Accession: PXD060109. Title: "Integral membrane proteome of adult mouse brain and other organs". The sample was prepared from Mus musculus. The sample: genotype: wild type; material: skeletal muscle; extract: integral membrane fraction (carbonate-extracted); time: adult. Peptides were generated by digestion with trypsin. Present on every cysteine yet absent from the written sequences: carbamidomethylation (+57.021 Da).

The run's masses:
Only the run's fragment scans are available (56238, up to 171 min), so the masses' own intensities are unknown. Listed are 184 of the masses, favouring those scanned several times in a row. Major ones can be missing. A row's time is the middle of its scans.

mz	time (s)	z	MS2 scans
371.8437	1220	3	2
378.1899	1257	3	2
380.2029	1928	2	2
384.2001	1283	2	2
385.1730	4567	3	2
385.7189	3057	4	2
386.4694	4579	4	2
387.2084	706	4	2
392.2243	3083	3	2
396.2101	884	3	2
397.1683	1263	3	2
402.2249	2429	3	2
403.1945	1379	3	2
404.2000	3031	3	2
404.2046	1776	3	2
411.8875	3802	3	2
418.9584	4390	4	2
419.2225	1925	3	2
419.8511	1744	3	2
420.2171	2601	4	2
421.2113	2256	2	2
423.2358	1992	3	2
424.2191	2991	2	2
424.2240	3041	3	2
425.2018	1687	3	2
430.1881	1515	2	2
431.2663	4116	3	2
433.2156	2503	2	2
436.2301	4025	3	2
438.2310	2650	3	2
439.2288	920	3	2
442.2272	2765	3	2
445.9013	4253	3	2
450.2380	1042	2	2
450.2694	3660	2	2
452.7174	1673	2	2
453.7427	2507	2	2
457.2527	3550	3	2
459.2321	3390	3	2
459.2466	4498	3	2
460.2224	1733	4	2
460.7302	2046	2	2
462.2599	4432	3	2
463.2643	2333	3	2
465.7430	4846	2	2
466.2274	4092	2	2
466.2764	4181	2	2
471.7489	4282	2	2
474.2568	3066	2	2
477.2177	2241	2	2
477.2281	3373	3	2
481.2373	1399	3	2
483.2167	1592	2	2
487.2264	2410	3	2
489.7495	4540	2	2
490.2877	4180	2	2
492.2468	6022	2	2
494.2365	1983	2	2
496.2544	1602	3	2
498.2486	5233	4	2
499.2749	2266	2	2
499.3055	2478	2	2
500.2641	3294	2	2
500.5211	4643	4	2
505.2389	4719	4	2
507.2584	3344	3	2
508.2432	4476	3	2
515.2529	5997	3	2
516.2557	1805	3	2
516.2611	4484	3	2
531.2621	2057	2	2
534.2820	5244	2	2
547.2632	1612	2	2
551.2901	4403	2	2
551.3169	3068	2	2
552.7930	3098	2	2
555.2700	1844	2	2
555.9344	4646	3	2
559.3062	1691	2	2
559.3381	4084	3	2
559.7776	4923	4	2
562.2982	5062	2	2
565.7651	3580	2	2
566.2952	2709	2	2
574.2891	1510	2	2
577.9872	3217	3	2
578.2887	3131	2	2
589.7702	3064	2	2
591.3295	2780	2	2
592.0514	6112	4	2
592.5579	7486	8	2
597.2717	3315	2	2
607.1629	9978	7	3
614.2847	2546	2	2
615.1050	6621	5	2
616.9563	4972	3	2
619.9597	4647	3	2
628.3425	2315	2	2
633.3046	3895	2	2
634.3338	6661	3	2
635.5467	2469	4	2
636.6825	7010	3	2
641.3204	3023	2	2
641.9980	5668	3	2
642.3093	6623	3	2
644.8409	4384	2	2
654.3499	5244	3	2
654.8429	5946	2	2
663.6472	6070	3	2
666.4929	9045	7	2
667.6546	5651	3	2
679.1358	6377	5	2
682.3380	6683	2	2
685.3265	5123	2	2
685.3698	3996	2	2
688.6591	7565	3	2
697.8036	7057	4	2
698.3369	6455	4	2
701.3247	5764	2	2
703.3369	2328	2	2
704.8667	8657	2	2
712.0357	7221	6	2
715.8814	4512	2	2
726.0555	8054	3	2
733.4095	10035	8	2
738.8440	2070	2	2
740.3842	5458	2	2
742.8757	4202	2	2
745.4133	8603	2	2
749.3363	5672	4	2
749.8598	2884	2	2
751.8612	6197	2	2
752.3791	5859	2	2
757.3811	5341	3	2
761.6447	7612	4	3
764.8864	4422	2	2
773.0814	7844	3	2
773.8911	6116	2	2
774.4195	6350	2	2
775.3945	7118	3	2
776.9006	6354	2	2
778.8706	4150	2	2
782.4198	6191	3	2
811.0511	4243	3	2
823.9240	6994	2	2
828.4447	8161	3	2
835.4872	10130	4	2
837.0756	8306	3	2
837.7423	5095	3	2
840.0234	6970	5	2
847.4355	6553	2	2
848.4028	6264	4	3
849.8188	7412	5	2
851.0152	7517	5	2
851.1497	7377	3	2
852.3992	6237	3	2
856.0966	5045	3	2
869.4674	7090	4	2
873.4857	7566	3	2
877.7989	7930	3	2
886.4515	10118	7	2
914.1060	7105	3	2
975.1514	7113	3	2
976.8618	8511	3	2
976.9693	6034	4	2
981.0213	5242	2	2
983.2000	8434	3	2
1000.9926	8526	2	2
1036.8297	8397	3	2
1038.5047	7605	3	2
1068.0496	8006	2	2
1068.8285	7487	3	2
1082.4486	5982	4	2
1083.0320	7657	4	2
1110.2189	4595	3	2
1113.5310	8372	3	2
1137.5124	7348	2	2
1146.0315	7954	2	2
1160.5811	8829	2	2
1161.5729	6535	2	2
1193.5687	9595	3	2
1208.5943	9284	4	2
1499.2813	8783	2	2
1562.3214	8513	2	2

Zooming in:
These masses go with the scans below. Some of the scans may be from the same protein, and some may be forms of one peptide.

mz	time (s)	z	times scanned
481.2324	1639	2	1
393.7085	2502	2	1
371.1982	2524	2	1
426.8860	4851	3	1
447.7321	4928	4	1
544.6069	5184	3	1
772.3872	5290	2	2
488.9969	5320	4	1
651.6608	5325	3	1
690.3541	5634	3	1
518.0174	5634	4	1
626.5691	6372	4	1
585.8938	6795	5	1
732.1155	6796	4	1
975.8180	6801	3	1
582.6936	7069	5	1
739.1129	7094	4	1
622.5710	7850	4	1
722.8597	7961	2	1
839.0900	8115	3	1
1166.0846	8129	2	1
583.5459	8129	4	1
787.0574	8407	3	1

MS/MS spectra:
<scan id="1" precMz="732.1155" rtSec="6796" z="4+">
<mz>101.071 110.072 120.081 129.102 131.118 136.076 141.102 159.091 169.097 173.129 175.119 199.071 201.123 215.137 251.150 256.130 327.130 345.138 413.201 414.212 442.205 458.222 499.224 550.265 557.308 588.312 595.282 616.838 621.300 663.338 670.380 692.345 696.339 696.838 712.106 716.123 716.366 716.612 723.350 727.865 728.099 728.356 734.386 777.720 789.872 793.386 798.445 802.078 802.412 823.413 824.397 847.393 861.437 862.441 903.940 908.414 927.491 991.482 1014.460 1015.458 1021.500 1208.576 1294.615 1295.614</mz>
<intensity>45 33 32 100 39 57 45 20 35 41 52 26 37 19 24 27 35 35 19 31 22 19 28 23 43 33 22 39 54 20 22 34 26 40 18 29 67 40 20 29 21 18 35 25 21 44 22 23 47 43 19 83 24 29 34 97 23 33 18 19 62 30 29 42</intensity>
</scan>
Call: DTQLHLDDALRGQDDLKEQLAM[Oxidation]VER
Posterior probability: 0.99
Alternative assignments: none found
Peak labels:
m/z 847.393: b15++
m/z 716.366: y6-H2O
m/z 621.300: y5
m/z 175.119: y1
m/z 101.071: imm Q
m/z 823.413: y21+++
m/z 616.838: y10++
m/z 734.386: y6
m/z 327.130: b3-H2O
m/z 345.138: b3
m/z 903.940: b16++
m/z 110.072: imm H
m/z 991.482: y8
m/z 727.865: prec-NH3++++
m/z 862.441: y7
m/z 199.071: b2-H2O
m/z 777.720: y20+++
m/z 927.491: y8-CH4SO
m/z 550.265: y4
m/z 595.282: b5
m/z 798.445: y7-CH4SO
m/z 789.872: b14++
m/z 663.338: y17+++
m/z 723.350: b13-H2O++
m/z 824.397: y14++
m/z 458.222: b4
Probable co-eluting peptide: APSWIDTGLSEMR, 2+, precursor 731.85. Ions: b2 169.097, b3 256.130, b4 442.205, y7 793.386, y8 908.414, y9 1021.500

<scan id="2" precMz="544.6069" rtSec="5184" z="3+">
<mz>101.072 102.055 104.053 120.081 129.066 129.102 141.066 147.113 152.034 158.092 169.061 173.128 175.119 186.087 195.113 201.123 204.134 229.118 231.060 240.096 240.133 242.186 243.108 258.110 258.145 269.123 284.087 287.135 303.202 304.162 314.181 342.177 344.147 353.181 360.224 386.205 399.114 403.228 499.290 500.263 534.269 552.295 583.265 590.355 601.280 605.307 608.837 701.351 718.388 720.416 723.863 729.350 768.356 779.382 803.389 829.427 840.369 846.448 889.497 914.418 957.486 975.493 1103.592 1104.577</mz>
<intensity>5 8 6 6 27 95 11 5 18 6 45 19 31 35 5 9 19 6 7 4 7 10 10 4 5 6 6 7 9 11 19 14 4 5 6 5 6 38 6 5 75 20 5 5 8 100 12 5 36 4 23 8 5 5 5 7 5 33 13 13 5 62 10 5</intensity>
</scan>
Call: GQDDLKEQLAMVER
Posterior probability: 0.99
Alternative assignments: none found
Peak labels:
m/z 605.307: y5
m/z 534.269: y4
m/z 975.493: y8
m/z 169.061: b2-NH3
m/z 403.228: y3
m/z 718.388: y6
m/z 186.087: b2
m/z 846.448: y7
m/z 175.119: y1
m/z 723.863: y12++
m/z 552.295: y9++
m/z 914.418: b8
m/z 608.837: y10++
m/z 304.162: y2
m/z 242.186: int LK
m/z 1103.592: y9
m/z 201.123: int DL-CO
m/z 729.350: b13++
m/z 102.055: imm E
m/z 287.135: y2-NH3
m/z 240.133: int KE-H2O
m/z 829.427: y7-NH3
m/z 231.060: int DD
m/z 158.092: a2
m/z 229.118: int DL
m/z 399.114: b4-NH3
m/z 499.290: int LKEQ
m/z 284.087: b3-NH3
m/z 104.053: imm M
m/z 101.072: imm Q
m/z 258.145: int KE
m/z 386.205: y3-NH3
m/z 779.382: y13-NH3++
m/z 957.486: y8-H2O
m/z 768.356: b7-H2O
m/z 344.147: int DDL
m/z 240.096: int EQ-H2O
m/z 258.110: int EQ

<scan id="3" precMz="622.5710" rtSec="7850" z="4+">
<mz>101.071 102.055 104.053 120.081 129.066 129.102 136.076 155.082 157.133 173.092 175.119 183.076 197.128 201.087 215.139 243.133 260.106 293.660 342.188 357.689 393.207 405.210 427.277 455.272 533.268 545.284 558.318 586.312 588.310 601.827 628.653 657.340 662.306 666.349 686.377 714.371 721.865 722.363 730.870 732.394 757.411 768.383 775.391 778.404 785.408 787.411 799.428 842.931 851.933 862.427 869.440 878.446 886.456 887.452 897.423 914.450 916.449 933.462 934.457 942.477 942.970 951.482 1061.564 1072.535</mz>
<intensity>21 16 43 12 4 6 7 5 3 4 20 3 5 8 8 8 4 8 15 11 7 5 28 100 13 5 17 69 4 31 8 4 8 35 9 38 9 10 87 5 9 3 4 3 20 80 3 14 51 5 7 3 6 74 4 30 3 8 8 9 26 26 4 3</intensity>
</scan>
Call: RANLMQAEIEELRASLEQTER
Posterior probability: 0.99
Alternative assignments: none found
Peak labels:
m/z 455.272: b4
m/z 730.870: y12++
m/z 787.411: y13++
m/z 887.452: y15++
m/z 586.312: b5
m/z 851.933: y14++
m/z 104.053: imm M
m/z 714.371: b6
m/z 666.349: y11++
m/z 601.827: y10++
m/z 914.450: b8
m/z 427.277: a4
m/z 951.482: y16++
m/z 942.970: y16-NH3++
m/z 101.071: imm Q
m/z 175.119: y1
m/z 785.408: b7
m/z 558.318: a5
m/z 102.055: imm E
m/z 342.188: b3
m/z 842.931: y14-H2O++
m/z 533.268: y4
m/z 357.689: b6++
m/z 722.363: y12-NH3++
m/z 757.411: a7
m/z 942.477: y16-H2O++
m/z 686.377: a6
m/z 721.865: y12-H2O++
m/z 215.139: int EI-CO
m/z 662.306: y5
m/z 201.087: int AE
m/z 243.133: int EI
m/z 293.660: b5++
m/z 933.462: y8
m/z 393.207: b7++
m/z 886.456: a8
m/z 545.284: y9++
m/z 405.210: y3
m/z 862.427: y7
m/z 260.106: int MQ
m/z 897.423: b8-NH3
m/z 173.092: int AE-CO
m/z 775.391: y6
m/z 657.340: y11-H2O++
m/z 183.076: int AE-H2O
m/z 878.446: y15-H2O++
m/z 1072.535: y9-NH3
m/z 778.404: y13-H2O++
m/z 768.383: b7-NH3

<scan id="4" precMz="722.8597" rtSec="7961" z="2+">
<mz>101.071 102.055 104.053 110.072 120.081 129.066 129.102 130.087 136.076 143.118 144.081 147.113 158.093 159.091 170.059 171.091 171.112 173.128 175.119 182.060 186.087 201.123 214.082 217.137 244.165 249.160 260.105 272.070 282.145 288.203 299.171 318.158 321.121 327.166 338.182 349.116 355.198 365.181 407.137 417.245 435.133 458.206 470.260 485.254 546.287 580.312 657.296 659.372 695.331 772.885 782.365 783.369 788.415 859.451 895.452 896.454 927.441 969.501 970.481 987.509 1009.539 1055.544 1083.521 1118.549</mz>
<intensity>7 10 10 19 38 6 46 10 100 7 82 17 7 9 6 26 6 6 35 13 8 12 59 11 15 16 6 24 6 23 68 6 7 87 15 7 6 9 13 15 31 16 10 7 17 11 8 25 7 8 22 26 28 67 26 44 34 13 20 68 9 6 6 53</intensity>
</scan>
Call: [Formyl]-ANLMQAEIEELR
Posterior probability: 0.90
Alternative assignments: none found
Peak labels:
m/z 327.166: b3
m/z 987.509: y8
m/z 299.171: a3
m/z 859.451: y7
m/z 214.082: b2
m/z 1118.549: y9
m/z 175.119: y1
m/z 788.415: y6
m/z 659.372: y5
m/z 288.203: y2
m/z 970.481: y8-NH3
m/z 546.287: y4
m/z 458.206: b4
m/z 417.245: y3
m/z 969.501: y8-H2O
m/z 104.053: imm M
m/z 102.055: imm E
m/z 186.087: a2
m/z 657.296: b6
m/z 101.071: imm Q
m/z 158.093: y1-NH3
m/z 485.254: y8-H2O++
m/z 260.105: int MQ

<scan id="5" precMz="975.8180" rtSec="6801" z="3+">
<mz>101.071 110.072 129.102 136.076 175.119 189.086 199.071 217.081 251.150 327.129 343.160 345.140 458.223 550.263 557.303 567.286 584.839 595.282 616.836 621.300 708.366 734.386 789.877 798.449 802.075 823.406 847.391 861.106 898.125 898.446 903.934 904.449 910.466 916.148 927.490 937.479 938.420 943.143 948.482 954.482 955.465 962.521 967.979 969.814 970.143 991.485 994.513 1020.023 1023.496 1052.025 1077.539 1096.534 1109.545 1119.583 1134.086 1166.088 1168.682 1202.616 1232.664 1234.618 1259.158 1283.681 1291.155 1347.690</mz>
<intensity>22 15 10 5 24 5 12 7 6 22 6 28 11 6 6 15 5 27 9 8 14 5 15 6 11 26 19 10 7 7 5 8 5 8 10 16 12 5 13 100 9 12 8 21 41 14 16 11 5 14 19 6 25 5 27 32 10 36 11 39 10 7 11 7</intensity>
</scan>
Same neutral mass as scan 1, in a different charge state and at about the same time. Recurring here: scan 1's b15++, b16++, y1, y4, y5, y6, y8 and y10++.
Call: DTQLHLDDALRGQDDLKEQLAM[Oxidation]VER
Posterior probability: 0.99
Alternative assignments: none found
Peak labels:
m/z 954.482: prec-CH4SO+++
m/z 970.143: prec-NH3+++
m/z 1234.618: y21++
m/z 1202.616: y21-CH4SO++
m/z 1166.088: y20++
m/z 345.140: b3
m/z 595.282: b5
m/z 1134.086: y20-CH4SO++
m/z 1109.545: y19++
m/z 175.119: y1
m/z 101.071: imm Q
m/z 327.129: b3-H2O
m/z 969.814: prec-H2O+++
m/z 847.391: b15++
m/z 1077.539: y19-CH4SO++
m/z 937.479: y24+++
m/z 994.513: y17++
m/z 110.072: imm H
m/z 567.286: a5
m/z 789.877: b14++
m/z 708.366: b6
m/z 1052.025: y18++
m/z 991.485: y8
m/z 938.420: b8
m/z 962.521: y17-CH4SO++
m/z 199.071: b2-H2O
m/z 1291.155: y22++
m/z 458.223: b4
m/z 1020.023: y18-CH4SO++
m/z 1232.664: y10
m/z 1259.158: y22-CH4SO++
m/z 927.490: y8-CH4SO
m/z 861.106: y22+++
m/z 616.836: y10++
m/z 967.979: b17++
m/z 621.300: y5
m/z 217.081: b2
m/z 1347.690: y11
m/z 251.150: int LH
m/z 798.449: y7-CH4SO
m/z 550.263: y4
m/z 1096.534: b19++
m/z 557.303: y5-CH4SO
m/z 734.386: y6
m/z 189.086: a2
m/z 584.839: y10-CH4SO++
m/z 1119.583: y9
m/z 1023.496: b18-H2O++
m/z 903.934: b16++

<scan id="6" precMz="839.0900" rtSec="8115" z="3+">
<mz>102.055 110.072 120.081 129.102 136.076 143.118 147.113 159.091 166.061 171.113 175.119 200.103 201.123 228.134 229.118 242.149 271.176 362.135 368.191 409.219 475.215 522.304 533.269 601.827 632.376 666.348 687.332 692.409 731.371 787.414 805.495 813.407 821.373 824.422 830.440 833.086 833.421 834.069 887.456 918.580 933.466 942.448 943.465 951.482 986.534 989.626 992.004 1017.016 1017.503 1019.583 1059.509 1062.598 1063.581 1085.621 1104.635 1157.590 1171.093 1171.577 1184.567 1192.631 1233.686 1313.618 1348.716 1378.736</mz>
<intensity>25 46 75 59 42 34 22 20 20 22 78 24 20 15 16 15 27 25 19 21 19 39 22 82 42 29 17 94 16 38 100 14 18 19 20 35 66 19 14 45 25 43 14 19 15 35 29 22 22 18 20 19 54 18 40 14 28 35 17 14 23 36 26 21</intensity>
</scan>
Call: no peptide assigned

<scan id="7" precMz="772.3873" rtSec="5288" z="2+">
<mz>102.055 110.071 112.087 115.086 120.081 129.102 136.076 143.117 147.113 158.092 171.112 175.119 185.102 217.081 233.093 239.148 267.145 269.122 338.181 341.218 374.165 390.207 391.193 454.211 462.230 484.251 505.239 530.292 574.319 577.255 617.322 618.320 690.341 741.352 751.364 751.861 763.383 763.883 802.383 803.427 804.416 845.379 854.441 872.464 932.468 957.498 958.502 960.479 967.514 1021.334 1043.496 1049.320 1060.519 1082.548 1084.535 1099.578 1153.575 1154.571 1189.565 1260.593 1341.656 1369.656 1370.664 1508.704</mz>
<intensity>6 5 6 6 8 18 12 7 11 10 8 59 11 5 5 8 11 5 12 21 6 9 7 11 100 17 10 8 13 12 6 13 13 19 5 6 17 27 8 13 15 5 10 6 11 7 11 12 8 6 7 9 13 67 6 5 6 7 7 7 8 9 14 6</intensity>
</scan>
Call: [Formyl]-RVAEQELLDASER
Posterior probability: 0.90
Alternative assignments: none found
Peak labels:
m/z 462.230: y4
m/z 1082.548: b9
m/z 175.119: y1
m/z 763.883: prec-NH3++
m/z 741.352: b6
m/z 484.251: b4
m/z 763.383: prec-H2O++
m/z 1370.664: b12 isotope
m/z 803.427: y7
m/z 1060.519: y9
m/z 690.341: y6
m/z 338.181: b3-NH3
m/z 577.255: y5
m/z 267.145: b2-NH3
m/z 185.102: b1
m/z 932.468: y8
m/z 158.092: y1-NH3
m/z 854.441: b7
m/z 1369.656: b12
m/z 1341.656: y12-H2O
m/z 171.112: int VA
m/z 967.514: b8
m/z 391.193: y3
m/z 143.117: int VA-CO
m/z 1260.593: y11
m/z 1189.565: y10
m/z 1043.496: y9-NH3
m/z 1154.571: b10 isotope
m/z 102.055: imm E
m/z 374.165: y3-NH3
m/z 1153.575: b10
m/z 112.087: imm R-NH3
m/z 217.081: int SE

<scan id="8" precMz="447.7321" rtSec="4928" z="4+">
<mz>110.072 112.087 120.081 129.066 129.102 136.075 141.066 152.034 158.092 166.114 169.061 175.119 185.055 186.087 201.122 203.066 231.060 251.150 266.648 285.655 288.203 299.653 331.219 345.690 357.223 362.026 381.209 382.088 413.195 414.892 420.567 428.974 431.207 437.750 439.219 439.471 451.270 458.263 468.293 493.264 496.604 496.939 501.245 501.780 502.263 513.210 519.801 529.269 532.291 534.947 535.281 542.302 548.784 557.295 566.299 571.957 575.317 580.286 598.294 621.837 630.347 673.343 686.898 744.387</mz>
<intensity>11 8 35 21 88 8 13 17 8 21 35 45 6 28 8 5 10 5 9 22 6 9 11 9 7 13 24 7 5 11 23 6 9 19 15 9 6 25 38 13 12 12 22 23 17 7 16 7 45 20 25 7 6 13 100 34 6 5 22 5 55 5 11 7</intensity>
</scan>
Against scan 2, the neutral mass is about 156.10 Da heavier. Shared peaks include that scan's b2 and y1. Shifted by that mass, divided by the ion's charge: that scan's y9++ to 630.347 (y10++ here), y10++ to 686.898 (y11++ here).
Call: GQDDLKEQLAMVERR
Posterior probability: 0.99
Alternative assignments: none found
Peak labels:
m/z 566.299: y9++
m/z 630.347: y10++
m/z 175.119: y1
m/z 169.061: b2-NH3
m/z 186.087: b2
m/z 535.281: y13+++ isotope
m/z 458.263: y11+++
m/z 381.209: y6++
m/z 501.780: y8++
m/z 420.567: y10+++
m/z 166.114: y2++
m/z 534.947: y13+++
m/z 437.750: y7++
m/z 557.295: y9-H2O++
m/z 493.264: y8-NH3++
m/z 496.939: y12+++ isotope
m/z 496.604: y12+++
m/z 686.898: y11++
m/z 331.219: y2
m/z 231.060: int DD
m/z 345.690: y5++
m/z 158.092: a2
m/z 112.087: imm R-NH3
m/z 744.387: y6-NH3
m/z 542.302: y4-NH3
m/z 621.837: y10-NH3++
m/z 203.066: int DD-CO
m/z 673.343: y5-NH3

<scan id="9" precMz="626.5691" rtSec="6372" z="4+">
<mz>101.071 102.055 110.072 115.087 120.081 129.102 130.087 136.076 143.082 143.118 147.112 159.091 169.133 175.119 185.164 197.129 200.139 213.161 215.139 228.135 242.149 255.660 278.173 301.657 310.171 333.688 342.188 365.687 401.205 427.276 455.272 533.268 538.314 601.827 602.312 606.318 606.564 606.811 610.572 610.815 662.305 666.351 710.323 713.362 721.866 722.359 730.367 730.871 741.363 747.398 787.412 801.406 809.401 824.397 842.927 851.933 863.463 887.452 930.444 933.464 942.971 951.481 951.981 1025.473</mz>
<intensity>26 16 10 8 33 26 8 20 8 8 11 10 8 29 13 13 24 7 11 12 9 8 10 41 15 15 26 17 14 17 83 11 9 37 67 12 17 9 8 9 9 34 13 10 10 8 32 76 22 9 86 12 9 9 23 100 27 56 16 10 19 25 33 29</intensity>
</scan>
Against scan 3, this peptide measures about 15.99 Da heavier. Recurring here: that scan's y8, y10++, y11++, y12++, y13++, y14++, y15++ and y16++. Shifted by that mass, divided by the ion's charge: that scan's b5 to 602.312, b5++ to 301.657, b6 to 730.367, b6++ to 365.687, b7 to 801.406.
Call: RANLM[Oxidation]QAEIEELRASLEQTER
Posterior probability: 0.99
Alternative assignments: none found
Peak labels:
m/z 851.933: y14++
m/z 787.412: y13++
m/z 455.272: b4
m/z 730.871: y12++
m/z 602.312: b5
m/z 887.452: y15++
m/z 301.657: b5++
m/z 601.827: y10++
m/z 666.351: y11++
m/z 951.981: y16++ isotope
m/z 730.367: b6
m/z 175.119: y1
m/z 101.071: imm Q
m/z 342.188: b3
m/z 951.481: y16++
m/z 200.139: int NL-CO
m/z 842.927: y14-H2O++
m/z 942.971: y16-NH3++
m/z 365.687: b6++
m/z 427.276: a4
m/z 930.444: b8
m/z 102.055: imm E
m/z 401.205: b7++
m/z 228.135: int NL
m/z 801.406: b7
m/z 533.268: y4
m/z 721.866: y12-H2O++
m/z 933.464: y8
m/z 662.305: y5
m/z 722.359: y12-NH3++
m/z 610.572: prec-CH4SO++++

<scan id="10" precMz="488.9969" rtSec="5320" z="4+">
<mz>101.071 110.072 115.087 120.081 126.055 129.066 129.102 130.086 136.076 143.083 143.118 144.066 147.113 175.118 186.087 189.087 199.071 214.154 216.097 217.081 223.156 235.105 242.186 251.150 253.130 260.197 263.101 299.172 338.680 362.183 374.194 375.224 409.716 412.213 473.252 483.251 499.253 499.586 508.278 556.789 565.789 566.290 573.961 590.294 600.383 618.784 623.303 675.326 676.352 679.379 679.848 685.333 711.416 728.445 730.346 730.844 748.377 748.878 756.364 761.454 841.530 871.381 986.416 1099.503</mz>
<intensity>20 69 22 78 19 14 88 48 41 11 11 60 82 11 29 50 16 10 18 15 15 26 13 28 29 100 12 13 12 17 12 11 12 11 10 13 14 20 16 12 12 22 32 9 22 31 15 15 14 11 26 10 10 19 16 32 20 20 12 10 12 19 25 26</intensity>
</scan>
Against scan 5, this peptide measures about 972.47 Da lighter. Recurring here: scan 5's b2. Moved by the same mass, divided by the ion's charge: scan 5's y9 to 147.113 (y1 here), y10 to 260.197 (y2 here), y11 to 375.224 (y3 here), y17++ to 508.278 (y9++ here), y18++ to 565.789 (y10++ here).
Call: DTQLHLDDALRGQDDLK
Posterior probability: 0.99
Alternative assignments: none found
Peak labels:
m/z 260.197: y2
m/z 129.102: y1-H2O
m/z 147.113: y1
m/z 110.072: imm H
m/z 189.087: a2
m/z 130.086: y1-NH3
m/z 679.848: y12++
m/z 499.586: y13+++ isotope
m/z 101.071: imm Q
m/z 748.878: y13++ isotope
m/z 748.377: y13++
m/z 199.071: b2-H2O
m/z 508.278: y9++
m/z 623.303: y11++
m/z 675.326: y6
m/z 217.081: b2
m/z 499.253: y13+++
m/z 242.186: y2-H2O
m/z 565.789: y10++
m/z 556.789: y10-H2O++
m/z 375.224: y3

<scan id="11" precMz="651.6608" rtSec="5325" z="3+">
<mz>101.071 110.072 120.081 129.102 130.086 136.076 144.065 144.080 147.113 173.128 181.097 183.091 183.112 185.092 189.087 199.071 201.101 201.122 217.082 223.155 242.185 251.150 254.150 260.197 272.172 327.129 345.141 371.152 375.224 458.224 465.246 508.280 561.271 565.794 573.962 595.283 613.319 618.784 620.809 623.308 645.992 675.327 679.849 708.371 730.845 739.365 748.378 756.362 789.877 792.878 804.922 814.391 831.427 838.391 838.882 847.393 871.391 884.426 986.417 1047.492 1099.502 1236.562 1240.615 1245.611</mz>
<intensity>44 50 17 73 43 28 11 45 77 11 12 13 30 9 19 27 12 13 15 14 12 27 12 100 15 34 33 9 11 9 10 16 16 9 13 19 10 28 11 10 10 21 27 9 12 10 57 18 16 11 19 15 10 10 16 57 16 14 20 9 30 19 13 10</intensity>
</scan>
Same neutral mass as scan 10, in a different charge state and at about the same time. Shared peaks include that scan's y2, y3, y6, y9++, y10++, y11++, y12++ and y13++.
Call: DTQLHLDDALRGQDDLK
Posterior probability: 0.99
Alternative assignments: none found
Peak labels:
m/z 260.197: y2
m/z 147.113: y1
m/z 129.102: y1-H2O
m/z 847.393: b15++
m/z 748.378: y13++
m/z 110.072: imm H
m/z 101.071: imm Q
m/z 130.086: y1-NH3
m/z 327.129: b3-H2O
m/z 345.141: b3
m/z 199.071: b2-H2O
m/z 679.849: y12++
m/z 251.150: int LH
m/z 675.327: y6
m/z 804.922: y14++
m/z 189.087: a2
m/z 595.283: b5
m/z 838.882: b15-NH3++
m/z 508.280: y9++
m/z 789.877: b14++
m/z 217.082: b2
m/z 223.155: int LH-CO
m/z 242.185: y2-H2O
m/z 375.224: y3
m/z 623.308: y11++
m/z 831.427: y7
m/z 838.391: b15-H2O++
m/z 1245.611: y11
m/z 613.319: y16+++
m/z 565.794: y10++
m/z 458.224: b4
m/z 708.371: b6

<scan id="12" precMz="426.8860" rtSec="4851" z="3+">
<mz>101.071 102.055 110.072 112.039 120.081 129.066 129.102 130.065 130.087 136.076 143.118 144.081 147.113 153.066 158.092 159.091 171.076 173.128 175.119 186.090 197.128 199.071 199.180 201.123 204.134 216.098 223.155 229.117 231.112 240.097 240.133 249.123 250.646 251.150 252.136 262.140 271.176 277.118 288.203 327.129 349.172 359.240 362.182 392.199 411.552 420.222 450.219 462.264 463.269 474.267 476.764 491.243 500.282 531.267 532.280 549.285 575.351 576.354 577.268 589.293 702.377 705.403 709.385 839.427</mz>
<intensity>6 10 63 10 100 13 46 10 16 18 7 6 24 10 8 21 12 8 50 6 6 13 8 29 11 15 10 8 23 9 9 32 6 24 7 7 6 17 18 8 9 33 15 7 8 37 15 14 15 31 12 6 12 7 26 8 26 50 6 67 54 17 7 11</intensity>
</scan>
Call: D[Dehydrated]TQLHLDDALR
Posterior probability: 0.65
Alternative assignments: DT[Dehydrated]QLHLDDALR - 0.25
Peak labels (top candidate):
m/z 589.293: y5
m/z 110.072: imm H
m/z 702.377: y6
m/z 175.119: y1
m/z 420.222: y7++
m/z 359.240: y3
m/z 474.267: y4
m/z 532.280: y9-NH3++
m/z 288.203: y2
m/z 199.071: b2
m/z 476.764: y8++
m/z 171.076: a2
m/z 327.129: b3
m/z 158.092: y1-NH3
m/z 101.071: imm Q
m/z 577.268: b5
m/z 271.176: y2-NH3

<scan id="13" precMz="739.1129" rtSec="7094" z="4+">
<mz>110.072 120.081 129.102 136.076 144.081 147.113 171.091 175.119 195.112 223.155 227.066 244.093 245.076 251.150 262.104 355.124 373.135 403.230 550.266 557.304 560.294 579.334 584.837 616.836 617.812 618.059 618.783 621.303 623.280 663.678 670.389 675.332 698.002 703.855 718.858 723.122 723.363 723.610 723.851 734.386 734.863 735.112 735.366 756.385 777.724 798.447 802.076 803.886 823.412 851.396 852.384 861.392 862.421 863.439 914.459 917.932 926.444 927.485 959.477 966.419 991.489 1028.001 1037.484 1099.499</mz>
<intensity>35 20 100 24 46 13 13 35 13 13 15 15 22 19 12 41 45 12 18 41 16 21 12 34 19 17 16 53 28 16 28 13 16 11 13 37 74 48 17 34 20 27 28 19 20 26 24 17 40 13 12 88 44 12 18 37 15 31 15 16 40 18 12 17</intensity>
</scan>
Compared with scan 1, this peptide measures about 27.99 Da heavier. Recurring here: scan 1's y1, y4, y5, y6, y8, y10++, y20+++ and y21+++. Shifted by that mass, divided by the ion's charge: scan 1's b3 to 373.135, b5 to 623.280, b15++ to 861.392, b16++ to 917.932.
Call: [Formyl]-DTQLHLDDALRGQDDLKEQLAM[Oxidation]VER
Posterior probability: 0.85
Alternative assignments: DT[Formyl]QLHLDDALRGQDDLKEQLAM[Oxidation]VER - 0.05
Peak labels (top candidate):
m/z 861.392: b15++
m/z 621.303: y5
m/z 373.135: b3
m/z 355.124: b3-H2O
m/z 557.304: y5-CH4SO
m/z 823.412: y21+++
m/z 991.489: y8
m/z 917.932: b16++
m/z 110.072: imm H
m/z 175.119: y1
m/z 616.836: y10++
m/z 734.386: y6
m/z 927.485: y8-CH4SO
m/z 735.366: prec-NH3++++ 2nd isotope
m/z 623.280: b5
m/z 670.389: y6-CH4SO
m/z 735.112: prec-NH3++++ isotope
m/z 798.447: y7-CH4SO
m/z 245.076: b2
m/z 777.724: y20+++
m/z 734.863: prec-NH3++++
m/z 251.150: int LH
m/z 550.266: y4
m/z 698.002: b18+++
m/z 560.294: y9++
m/z 966.419: b8
m/z 227.066: b2-H2O
m/z 244.093: int QD
m/z 223.155: int LH-CO
m/z 851.396: b7
m/z 852.384: b15-H2O++
m/z 584.837: y10-CH4SO++
m/z 403.230: y3

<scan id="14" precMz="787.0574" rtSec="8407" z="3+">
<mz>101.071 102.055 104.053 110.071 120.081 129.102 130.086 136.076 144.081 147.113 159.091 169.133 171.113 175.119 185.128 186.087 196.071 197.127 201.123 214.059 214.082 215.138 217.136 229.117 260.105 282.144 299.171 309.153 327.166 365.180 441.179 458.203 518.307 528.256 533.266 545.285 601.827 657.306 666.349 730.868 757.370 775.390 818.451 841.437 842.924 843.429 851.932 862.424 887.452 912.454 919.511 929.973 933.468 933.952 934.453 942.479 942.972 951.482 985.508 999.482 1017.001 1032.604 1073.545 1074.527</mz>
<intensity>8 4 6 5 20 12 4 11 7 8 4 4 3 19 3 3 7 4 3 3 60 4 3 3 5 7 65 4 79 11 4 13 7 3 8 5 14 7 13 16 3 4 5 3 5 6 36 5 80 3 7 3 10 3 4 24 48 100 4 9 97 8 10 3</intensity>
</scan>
Against scan 4, the neutral mass is about 914.45 Da heavier. Recurring here: scan 4's b2, b3, b4, b6 and y1.
Call: [Formyl]-ANLMQAEIEELRASLEQTER
Posterior probability: 0.90
Alternative assignments: none found
Peak labels:
m/z 951.482: y16++
m/z 1017.001: y17++
m/z 887.452: y15++
m/z 327.166: b3
m/z 299.171: a3
m/z 214.082: b2
m/z 942.972: y16-NH3++
m/z 851.932: y14++
m/z 942.479: y16-H2O++
m/z 175.119: y1
m/z 730.868: y12++
m/z 601.827: y10++
m/z 458.203: b4
m/z 666.349: y11++
m/z 1073.545: y18++
m/z 933.468: y8
m/z 533.266: y4
m/z 101.071: imm Q
m/z 657.306: b6
m/z 196.071: b2-H2O
m/z 104.053: imm M
m/z 843.429: y14-NH3++
m/z 842.924: y14-H2O++
m/z 862.424: y7
m/z 260.105: int MQ
m/z 545.285: y9++
m/z 775.390: y6
m/z 102.055: imm E
m/z 441.179: b4-NH3
m/z 309.153: b3-H2O
m/z 201.123: int SL
m/z 186.087: a2

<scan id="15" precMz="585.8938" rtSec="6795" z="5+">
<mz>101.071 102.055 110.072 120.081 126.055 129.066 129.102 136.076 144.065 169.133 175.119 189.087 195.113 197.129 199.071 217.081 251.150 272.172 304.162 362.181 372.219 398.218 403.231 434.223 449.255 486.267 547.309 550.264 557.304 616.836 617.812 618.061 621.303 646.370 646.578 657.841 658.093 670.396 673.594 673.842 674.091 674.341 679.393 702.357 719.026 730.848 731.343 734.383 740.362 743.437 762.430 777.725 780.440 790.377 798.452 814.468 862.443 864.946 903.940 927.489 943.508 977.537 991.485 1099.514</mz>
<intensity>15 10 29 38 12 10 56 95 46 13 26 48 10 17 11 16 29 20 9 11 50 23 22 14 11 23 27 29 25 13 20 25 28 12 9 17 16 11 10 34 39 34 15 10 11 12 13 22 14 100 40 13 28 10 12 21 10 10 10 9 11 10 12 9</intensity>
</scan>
Same neutral mass as scan 1, in a different charge state and at about the same time. The peaks in common include scan 1's y1, y4, y5, y6, y7, y8, y10++ and y20+++.
Call: DTQLHLDDALRGQDDLKEQLAM[Oxidation]VER
Posterior probability: 0.99
Alternative assignments: none found
Peak labels:
m/z 189.087: a2
m/z 674.341: y11++
m/z 550.264: y4
m/z 110.072: imm H
m/z 621.303: y5
m/z 175.119: y1
m/z 557.304: y5-CH4SO
m/z 486.267: y4-CH4SO
m/z 403.231: y3
m/z 734.383: y6
m/z 217.081: b2
m/z 101.071: imm Q
m/z 616.836: y10++
m/z 777.725: y20+++
m/z 991.485: y8
m/z 199.071: b2-H2O
m/z 862.443: y7
m/z 102.055: imm E
m/z 903.940: b16++
m/z 304.162: y2
m/z 927.489: y8-CH4SO

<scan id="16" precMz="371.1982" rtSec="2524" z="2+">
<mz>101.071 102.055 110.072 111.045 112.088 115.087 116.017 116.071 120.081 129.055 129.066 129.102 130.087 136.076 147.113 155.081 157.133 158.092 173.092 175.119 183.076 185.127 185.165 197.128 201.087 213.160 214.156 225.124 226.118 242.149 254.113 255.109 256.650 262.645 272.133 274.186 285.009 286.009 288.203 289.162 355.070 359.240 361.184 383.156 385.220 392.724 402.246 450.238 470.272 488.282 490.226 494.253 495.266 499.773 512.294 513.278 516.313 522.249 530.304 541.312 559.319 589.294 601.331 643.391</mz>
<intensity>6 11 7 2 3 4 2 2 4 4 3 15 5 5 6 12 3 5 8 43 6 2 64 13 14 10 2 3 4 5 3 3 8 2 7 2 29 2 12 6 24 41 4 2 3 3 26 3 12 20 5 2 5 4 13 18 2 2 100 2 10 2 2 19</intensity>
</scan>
Call: [Gln->pyro-Glu]-QAAEAIR
Posterior probability: 0.99
Alternative assignments: none found
Peak labels:
m/z 175.119: y1
m/z 359.240: y3
m/z 488.282: y4
m/z 155.081: a2
m/z 470.272: y4-H2O
m/z 288.203: y2
m/z 102.055: imm E
m/z 559.319: y5
m/z 101.071: imm Q
m/z 183.076: b2
m/z 158.092: y1-NH3
m/z 226.118: a3
m/z 112.088: imm R-NH3
m/z 254.113: b3
m/z 383.156: b4
m/z 541.312: y5-H2O

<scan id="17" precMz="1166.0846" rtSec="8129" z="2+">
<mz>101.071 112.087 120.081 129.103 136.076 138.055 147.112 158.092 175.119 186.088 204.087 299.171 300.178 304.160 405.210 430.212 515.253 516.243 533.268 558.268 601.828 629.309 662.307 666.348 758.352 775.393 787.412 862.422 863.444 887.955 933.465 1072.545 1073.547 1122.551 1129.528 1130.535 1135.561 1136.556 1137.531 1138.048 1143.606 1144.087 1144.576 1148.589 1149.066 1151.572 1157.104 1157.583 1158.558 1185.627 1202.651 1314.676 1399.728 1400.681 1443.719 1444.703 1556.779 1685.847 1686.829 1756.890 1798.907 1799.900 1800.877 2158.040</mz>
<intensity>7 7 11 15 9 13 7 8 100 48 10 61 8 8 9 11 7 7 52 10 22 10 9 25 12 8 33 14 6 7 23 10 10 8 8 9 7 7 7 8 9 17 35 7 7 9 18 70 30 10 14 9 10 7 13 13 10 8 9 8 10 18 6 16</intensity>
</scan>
Relative to scan 14, the neutral mass is about 28.00 Da lighter. Shared peaks include scan 14's y1, y4, y6, y7, y8, y10++, y11++ and y18++. Shifted by that mass: scan 14's b2 to 186.088, b3 to 299.171, b4 to 430.212, b6 to 629.309.
Call: ANLMQAEIEELRASLEQTER
Posterior probability: 0.99
Alternative assignments: none found
Peak labels:
m/z 175.119: y1
m/z 1157.583: prec-NH3++
m/z 299.171: b3
m/z 533.268: y4
m/z 186.088: b2
m/z 787.412: y13++
m/z 666.348: y11++
m/z 933.465: y8
m/z 601.828: y10++
m/z 1799.900: b16 isotope
m/z 862.422: y7
m/z 1202.651: y10
m/z 1443.719: y12-NH3
m/z 758.352: b7
m/z 430.212: b4
m/z 558.268: b5
m/z 1073.547: y18++
m/z 1072.545: y9-NH3
m/z 1556.779: b14
m/z 629.309: b6
m/z 1185.627: y10-NH3
m/z 1798.907: b16
m/z 1314.676: y11-NH3
m/z 662.307: y5
m/z 405.210: y3
m/z 1130.535: b10 isotope
m/z 158.092: a2
m/z 304.160: y2
m/z 1756.890: y15-NH3
m/z 1129.528: b10
m/z 1685.847: y14-NH3
m/z 775.393: y6
m/z 101.071: imm Q
m/z 515.253: y4-H2O
m/z 516.243: y4-NH3
m/z 112.087: imm R-NH3

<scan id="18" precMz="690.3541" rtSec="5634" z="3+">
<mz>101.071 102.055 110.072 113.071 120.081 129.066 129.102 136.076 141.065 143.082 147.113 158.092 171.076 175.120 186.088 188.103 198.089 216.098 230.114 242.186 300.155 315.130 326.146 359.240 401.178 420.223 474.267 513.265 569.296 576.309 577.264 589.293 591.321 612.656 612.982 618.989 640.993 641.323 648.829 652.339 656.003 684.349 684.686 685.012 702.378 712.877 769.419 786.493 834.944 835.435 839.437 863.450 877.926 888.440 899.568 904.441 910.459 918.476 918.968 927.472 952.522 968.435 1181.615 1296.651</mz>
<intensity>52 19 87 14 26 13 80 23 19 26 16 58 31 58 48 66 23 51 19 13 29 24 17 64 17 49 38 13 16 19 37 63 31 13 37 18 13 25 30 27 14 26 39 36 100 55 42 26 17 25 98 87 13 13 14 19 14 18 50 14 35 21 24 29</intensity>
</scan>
Call: NTQGMLKDTQLHLDDALR
Posterior probability: 0.99
Alternative assignments: none found
Peak labels:
m/z 702.378: y6
m/z 839.437: y7
m/z 863.450: y15++
m/z 110.072: imm H
m/z 188.103: a2
m/z 359.240: y3
m/z 589.293: y5
m/z 158.092: y1-NH3
m/z 175.120: y1
m/z 712.877: y12++
m/z 101.071: imm Q
m/z 216.098: b2
m/z 918.968: y16-NH3++
m/z 420.223: y7++
m/z 186.088: int QG
m/z 769.419: y13++
m/z 684.686: prec-NH3+++
m/z 474.267: y4
m/z 952.522: y8
m/z 591.321: y10++
m/z 648.829: y11++
m/z 1296.651: y11
m/z 300.155: int DAL
m/z 652.339: y17+++
m/z 684.349: b12++
m/z 1181.615: y10
m/z 198.089: b2-H2O
m/z 230.114: int TQ
m/z 918.476: y16-H2O++
m/z 834.944: y14++
m/z 401.178: b4
m/z 326.146: b3-H2O
m/z 927.472: y16++
m/z 242.186: int LK

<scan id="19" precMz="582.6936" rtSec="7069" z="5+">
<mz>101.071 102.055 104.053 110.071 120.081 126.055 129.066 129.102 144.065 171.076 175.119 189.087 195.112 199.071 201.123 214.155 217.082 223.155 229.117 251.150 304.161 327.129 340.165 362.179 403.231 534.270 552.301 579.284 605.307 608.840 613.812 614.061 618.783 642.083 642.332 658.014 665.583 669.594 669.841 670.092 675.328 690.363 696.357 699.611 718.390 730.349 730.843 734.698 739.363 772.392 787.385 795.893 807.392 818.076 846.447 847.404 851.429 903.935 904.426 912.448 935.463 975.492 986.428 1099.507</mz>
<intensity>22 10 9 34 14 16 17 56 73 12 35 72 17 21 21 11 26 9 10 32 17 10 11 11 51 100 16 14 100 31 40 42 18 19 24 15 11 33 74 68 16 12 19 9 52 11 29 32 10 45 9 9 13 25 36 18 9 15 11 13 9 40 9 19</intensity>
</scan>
Relative to scan 5, the neutral mass is about 16.00 Da lighter. Recurring here: scan 5's b2, b16++ and y1. Shifted by that mass, divided by the ion's charge: that scan's y4 to 534.270, y5 to 605.307, y6 to 718.390, y8 to 975.492, y10++ to 608.840.
Call: DTQLHLDDALRGQDDLKEQLAMVER
Posterior probability: 0.99
Alternative assignments: none found
Peak labels:
m/z 605.307: y5
m/z 534.270: y4
m/z 189.087: a2
m/z 718.390: y6
m/z 403.231: y3
m/z 772.392: y20+++
m/z 975.492: y8
m/z 846.447: y7
m/z 175.119: y1
m/z 110.071: imm H
m/z 734.698: y19+++
m/z 251.150: int LH
m/z 608.840: y10++
m/z 217.082: b2
m/z 818.076: y21+++
m/z 101.071: imm Q
m/z 201.123: int LD-CO
m/z 199.071: b2-H2O
m/z 696.357: y18+++
m/z 304.161: y2
m/z 552.301: y9++
m/z 658.014: y17+++
m/z 903.935: b16++
m/z 579.284: prec-NH3^5
m/z 912.448: b24+++
m/z 690.363: b6-H2O
m/z 229.117: int LD
m/z 102.055: imm E
m/z 327.129: b3-H2O
m/z 223.155: int LH-CO
m/z 104.053: imm M

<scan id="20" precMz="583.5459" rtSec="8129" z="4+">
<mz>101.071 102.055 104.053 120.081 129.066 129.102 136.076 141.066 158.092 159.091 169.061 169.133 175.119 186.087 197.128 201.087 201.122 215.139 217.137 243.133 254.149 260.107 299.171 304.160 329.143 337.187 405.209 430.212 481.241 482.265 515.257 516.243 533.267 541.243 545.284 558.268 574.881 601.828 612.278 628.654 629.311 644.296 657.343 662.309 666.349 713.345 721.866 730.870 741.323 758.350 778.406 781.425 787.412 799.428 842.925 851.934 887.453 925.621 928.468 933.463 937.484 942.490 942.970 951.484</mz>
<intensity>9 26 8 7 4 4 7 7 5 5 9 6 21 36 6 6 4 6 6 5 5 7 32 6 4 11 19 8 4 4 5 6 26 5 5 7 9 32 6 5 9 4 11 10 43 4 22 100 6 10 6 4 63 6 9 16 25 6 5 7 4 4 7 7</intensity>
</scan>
Same neutral mass as scan 17, at another charge and at about the same time. Shared peaks include scan 17's y2, y3, y4, y5, y8, y10++, y11++ and y13++.
Call: ANLMQAEIEELRASLEQTER
Posterior probability: 0.99
Alternative assignments: none found
Peak labels:
m/z 730.870: y12++
m/z 787.412: y13++
m/z 666.349: y11++
m/z 186.087: b2
m/z 601.828: y10++
m/z 299.171: b3
m/z 533.267: y4
m/z 102.055: imm E
m/z 887.453: y15++
m/z 721.866: y12-H2O++
m/z 175.119: y1
m/z 405.209: y3
m/z 851.934: y14++
m/z 657.343: y11-H2O++
m/z 662.309: y5
m/z 758.350: b7
m/z 842.925: y14-H2O++
m/z 169.061: b2-NH3
m/z 629.311: b6
m/z 101.071: imm Q
m/z 104.053: imm M
m/z 430.212: b4
m/z 951.484: y16++
m/z 558.268: b5
m/z 260.107: int MQ
m/z 933.463: y8
m/z 942.970: y16-NH3++
m/z 201.087: int AE
m/z 741.323: b7-NH3
m/z 778.406: y13-H2O++
m/z 215.139: int EI-CO
m/z 612.278: b6-NH3
m/z 304.160: y2
m/z 516.243: y4-NH3
m/z 545.284: y9++
m/z 541.243: b5-NH3
m/z 243.133: int EI
m/z 158.092: a2
m/z 515.257: y4-H2O
m/z 201.122: int SL
m/z 329.143: int QAE
m/z 644.296: y5-H2O

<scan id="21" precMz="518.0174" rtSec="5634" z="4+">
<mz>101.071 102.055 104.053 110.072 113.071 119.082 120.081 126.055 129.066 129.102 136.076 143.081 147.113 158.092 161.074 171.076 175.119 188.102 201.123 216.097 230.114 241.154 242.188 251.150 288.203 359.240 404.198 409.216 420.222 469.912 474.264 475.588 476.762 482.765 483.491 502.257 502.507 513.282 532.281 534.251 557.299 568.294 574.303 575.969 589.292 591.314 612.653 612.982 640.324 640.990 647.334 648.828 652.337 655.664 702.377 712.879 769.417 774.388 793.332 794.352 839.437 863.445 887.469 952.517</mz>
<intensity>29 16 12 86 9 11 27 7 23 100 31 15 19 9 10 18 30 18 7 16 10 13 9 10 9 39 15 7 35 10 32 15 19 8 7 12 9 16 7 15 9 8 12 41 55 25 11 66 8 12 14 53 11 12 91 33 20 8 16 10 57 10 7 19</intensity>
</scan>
The same neutral mass as scan 18, in a different charge state and at about the same time. Shared peaks include that scan's y7++, y8, y10++, y11++, y12++, y13++, y15++ and y17+++.
Call: NTQGMLKDTQLHLDDALR
Posterior probability: 0.99
Alternative assignments: none found
Peak labels:
m/z 702.377: y6
m/z 110.072: imm H
m/z 839.437: y7
m/z 589.292: y5
m/z 648.828: y11++
m/z 575.969: y15+++
m/z 359.240: y3
m/z 420.222: y7++
m/z 712.879: y12++
m/z 474.264: y4
m/z 175.119: y1
m/z 101.071: imm Q
m/z 591.314: y10++
m/z 769.417: y13++
m/z 476.762: y8++
m/z 952.517: y8
m/z 188.102: a2
m/z 513.282: y13+++
m/z 216.097: b2
m/z 475.588: y12+++
m/z 104.053: imm M
m/z 652.337: y17+++
m/z 230.114: int TQ
m/z 251.150: int LH
m/z 863.445: y15++
m/z 288.203: y2
m/z 158.092: y1-NH3
m/z 242.188: int LK
m/z 640.324: y11-NH3++
m/z 532.281: y9-NH3++

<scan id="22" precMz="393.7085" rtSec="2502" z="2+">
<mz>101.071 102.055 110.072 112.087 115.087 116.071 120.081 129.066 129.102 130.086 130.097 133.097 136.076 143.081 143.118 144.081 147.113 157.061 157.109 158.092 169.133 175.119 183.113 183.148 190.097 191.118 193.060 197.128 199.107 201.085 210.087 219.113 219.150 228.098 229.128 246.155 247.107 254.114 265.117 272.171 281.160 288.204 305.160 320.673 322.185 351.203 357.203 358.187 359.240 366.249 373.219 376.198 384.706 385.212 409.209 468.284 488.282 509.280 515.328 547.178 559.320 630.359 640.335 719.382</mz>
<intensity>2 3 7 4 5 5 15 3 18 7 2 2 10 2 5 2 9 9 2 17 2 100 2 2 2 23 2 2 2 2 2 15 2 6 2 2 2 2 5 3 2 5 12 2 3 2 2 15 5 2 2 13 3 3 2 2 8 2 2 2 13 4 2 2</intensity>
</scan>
Compared with scan 16, this peptide measures about 45.02 Da heavier. The peaks in common include scan 16's y1, y2, y3, y4 and y5. Shifted by that mass: that scan's b2 to 228.098.
Call: [Formyl]-QAAEAIR
Posterior probability: 0.90
Alternative assignments: none found
Peak labels:
m/z 175.119: y1
m/z 158.092: y1-NH3
m/z 559.320: y5
m/z 157.061: b1
m/z 488.282: y4
m/z 228.098: b2
m/z 288.204: y2
m/z 115.087: int AA-CO
m/z 359.240: y3
m/z 112.087: imm R-NH3
m/z 630.359: y6
m/z 102.055: imm E
m/z 129.066: a1
m/z 384.706: prec-H2O++
m/z 210.087: b2-H2O
m/z 101.071: imm Q
m/z 201.085: int AE
m/z 157.109: y1-H2O
m/z 143.081: int AA

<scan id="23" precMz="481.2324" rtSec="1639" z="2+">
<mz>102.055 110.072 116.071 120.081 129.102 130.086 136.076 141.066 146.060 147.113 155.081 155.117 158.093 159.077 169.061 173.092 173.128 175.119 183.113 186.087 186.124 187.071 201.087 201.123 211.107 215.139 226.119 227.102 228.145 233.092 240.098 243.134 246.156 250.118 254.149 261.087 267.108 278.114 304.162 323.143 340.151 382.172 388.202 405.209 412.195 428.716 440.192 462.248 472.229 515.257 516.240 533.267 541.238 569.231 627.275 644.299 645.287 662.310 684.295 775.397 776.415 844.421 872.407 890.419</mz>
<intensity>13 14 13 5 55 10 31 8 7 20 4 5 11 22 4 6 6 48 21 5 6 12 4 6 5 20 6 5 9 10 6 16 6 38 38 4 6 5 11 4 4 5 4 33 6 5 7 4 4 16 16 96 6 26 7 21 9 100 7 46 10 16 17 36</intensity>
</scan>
Compared with scan 14, this peptide measures about 1397.70 Da lighter. The peaks in common include scan 14's y1, y4 and y6.
Call: AS[Formyl]LEQTER
Posterior probability: 0.50
Alternative assignments: [Formyl]-ASLEQTER - 0.40
Peak labels (top candidate):
m/z 662.310: y5
m/z 533.267: y4
m/z 175.119: y1
m/z 775.397: y6
m/z 890.419: y7
m/z 405.209: y3
m/z 159.077: a2
m/z 644.299: y5-H2O
m/z 215.139: int LE-CO
m/z 872.407: y7-H2O
m/z 516.240: y4-NH3
m/z 243.134: int LE
m/z 515.257: y4-H2O
m/z 102.055: imm E
m/z 187.071: b2
m/z 158.093: y1-NH3
m/z 304.162: y2
m/z 645.287: y5-NH3
m/z 472.229: prec-H2O++
m/z 388.202: y6++
m/z 169.061: b2-H2O
m/z 323.143: y5-NH3++

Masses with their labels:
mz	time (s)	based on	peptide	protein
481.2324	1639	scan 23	AS[Formyl]LEQTER (site uncertain)	Myh4
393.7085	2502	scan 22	[Formyl]-QAAEAIR	Myh4
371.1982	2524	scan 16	[Gln->pyro-Glu]-QAAEAIR	Myh4
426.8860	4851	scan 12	D[Dehydrated]TQLHLDDALR (site uncertain)	Myh4 (or a close relative)
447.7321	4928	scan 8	GQDDLKEQLAMVERR	Myh4
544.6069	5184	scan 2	GQDDLKEQLAMVER	Myh4
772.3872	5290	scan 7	[Formyl]-RVAEQELLDASER	Myh4
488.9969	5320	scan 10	DTQLHLDDALRGQDDLK	Myh4
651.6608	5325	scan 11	DTQLHLDDALRGQDDLK	Myh4
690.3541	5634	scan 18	NTQGMLKDTQLHLDDALR	Myh4
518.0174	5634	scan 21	NTQGMLKDTQLHLDDALR	Myh4
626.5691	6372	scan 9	RANLM[Oxidation]QAEIEELRASLEQTER	Myh4
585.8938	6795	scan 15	DTQLHLDDALRGQDDLKEQLAM[Oxidation]VER	Myh4
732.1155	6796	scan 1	DTQLHLDDALRGQDDLKEQLAM[Oxidation]VER	Myh4
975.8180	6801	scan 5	DTQLHLDDALRGQDDLKEQLAM[Oxidation]VER	Myh4
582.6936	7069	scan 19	DTQLHLDDALRGQDDLKEQLAMVER	Myh4
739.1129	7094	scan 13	[Formyl]-DTQLHLDDALRGQDDLKEQLAM[Oxidation]VER (site uncertain)	Myh4
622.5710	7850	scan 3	RANLMQAEIEELRASLEQTER	Myh4
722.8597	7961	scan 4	[Formyl]-ANLMQAEIEELR	Myh4
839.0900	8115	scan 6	no label	-
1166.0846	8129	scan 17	ANLMQAEIEELRASLEQTER	Myh4
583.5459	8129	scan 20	ANLMQAEIEELRASLEQTER	Myh4
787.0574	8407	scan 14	[Formyl]-ANLMQAEIEELRASLEQTER	Myh4

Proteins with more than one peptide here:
- Scans 1, 2, 3, 4, 5, 7, 8, 9, 10, 11, 12, 13, 14, 15, 16, 17, 18, 19, 20, 21, 22 and 23: 12 peptides of Myosin-4 (Myh4, Q5SX39). These scans cover residues 1639-1645, 1649-1701 and 1704-1716 of its 1939 residues. 1 of the peptides could also come from a close relative.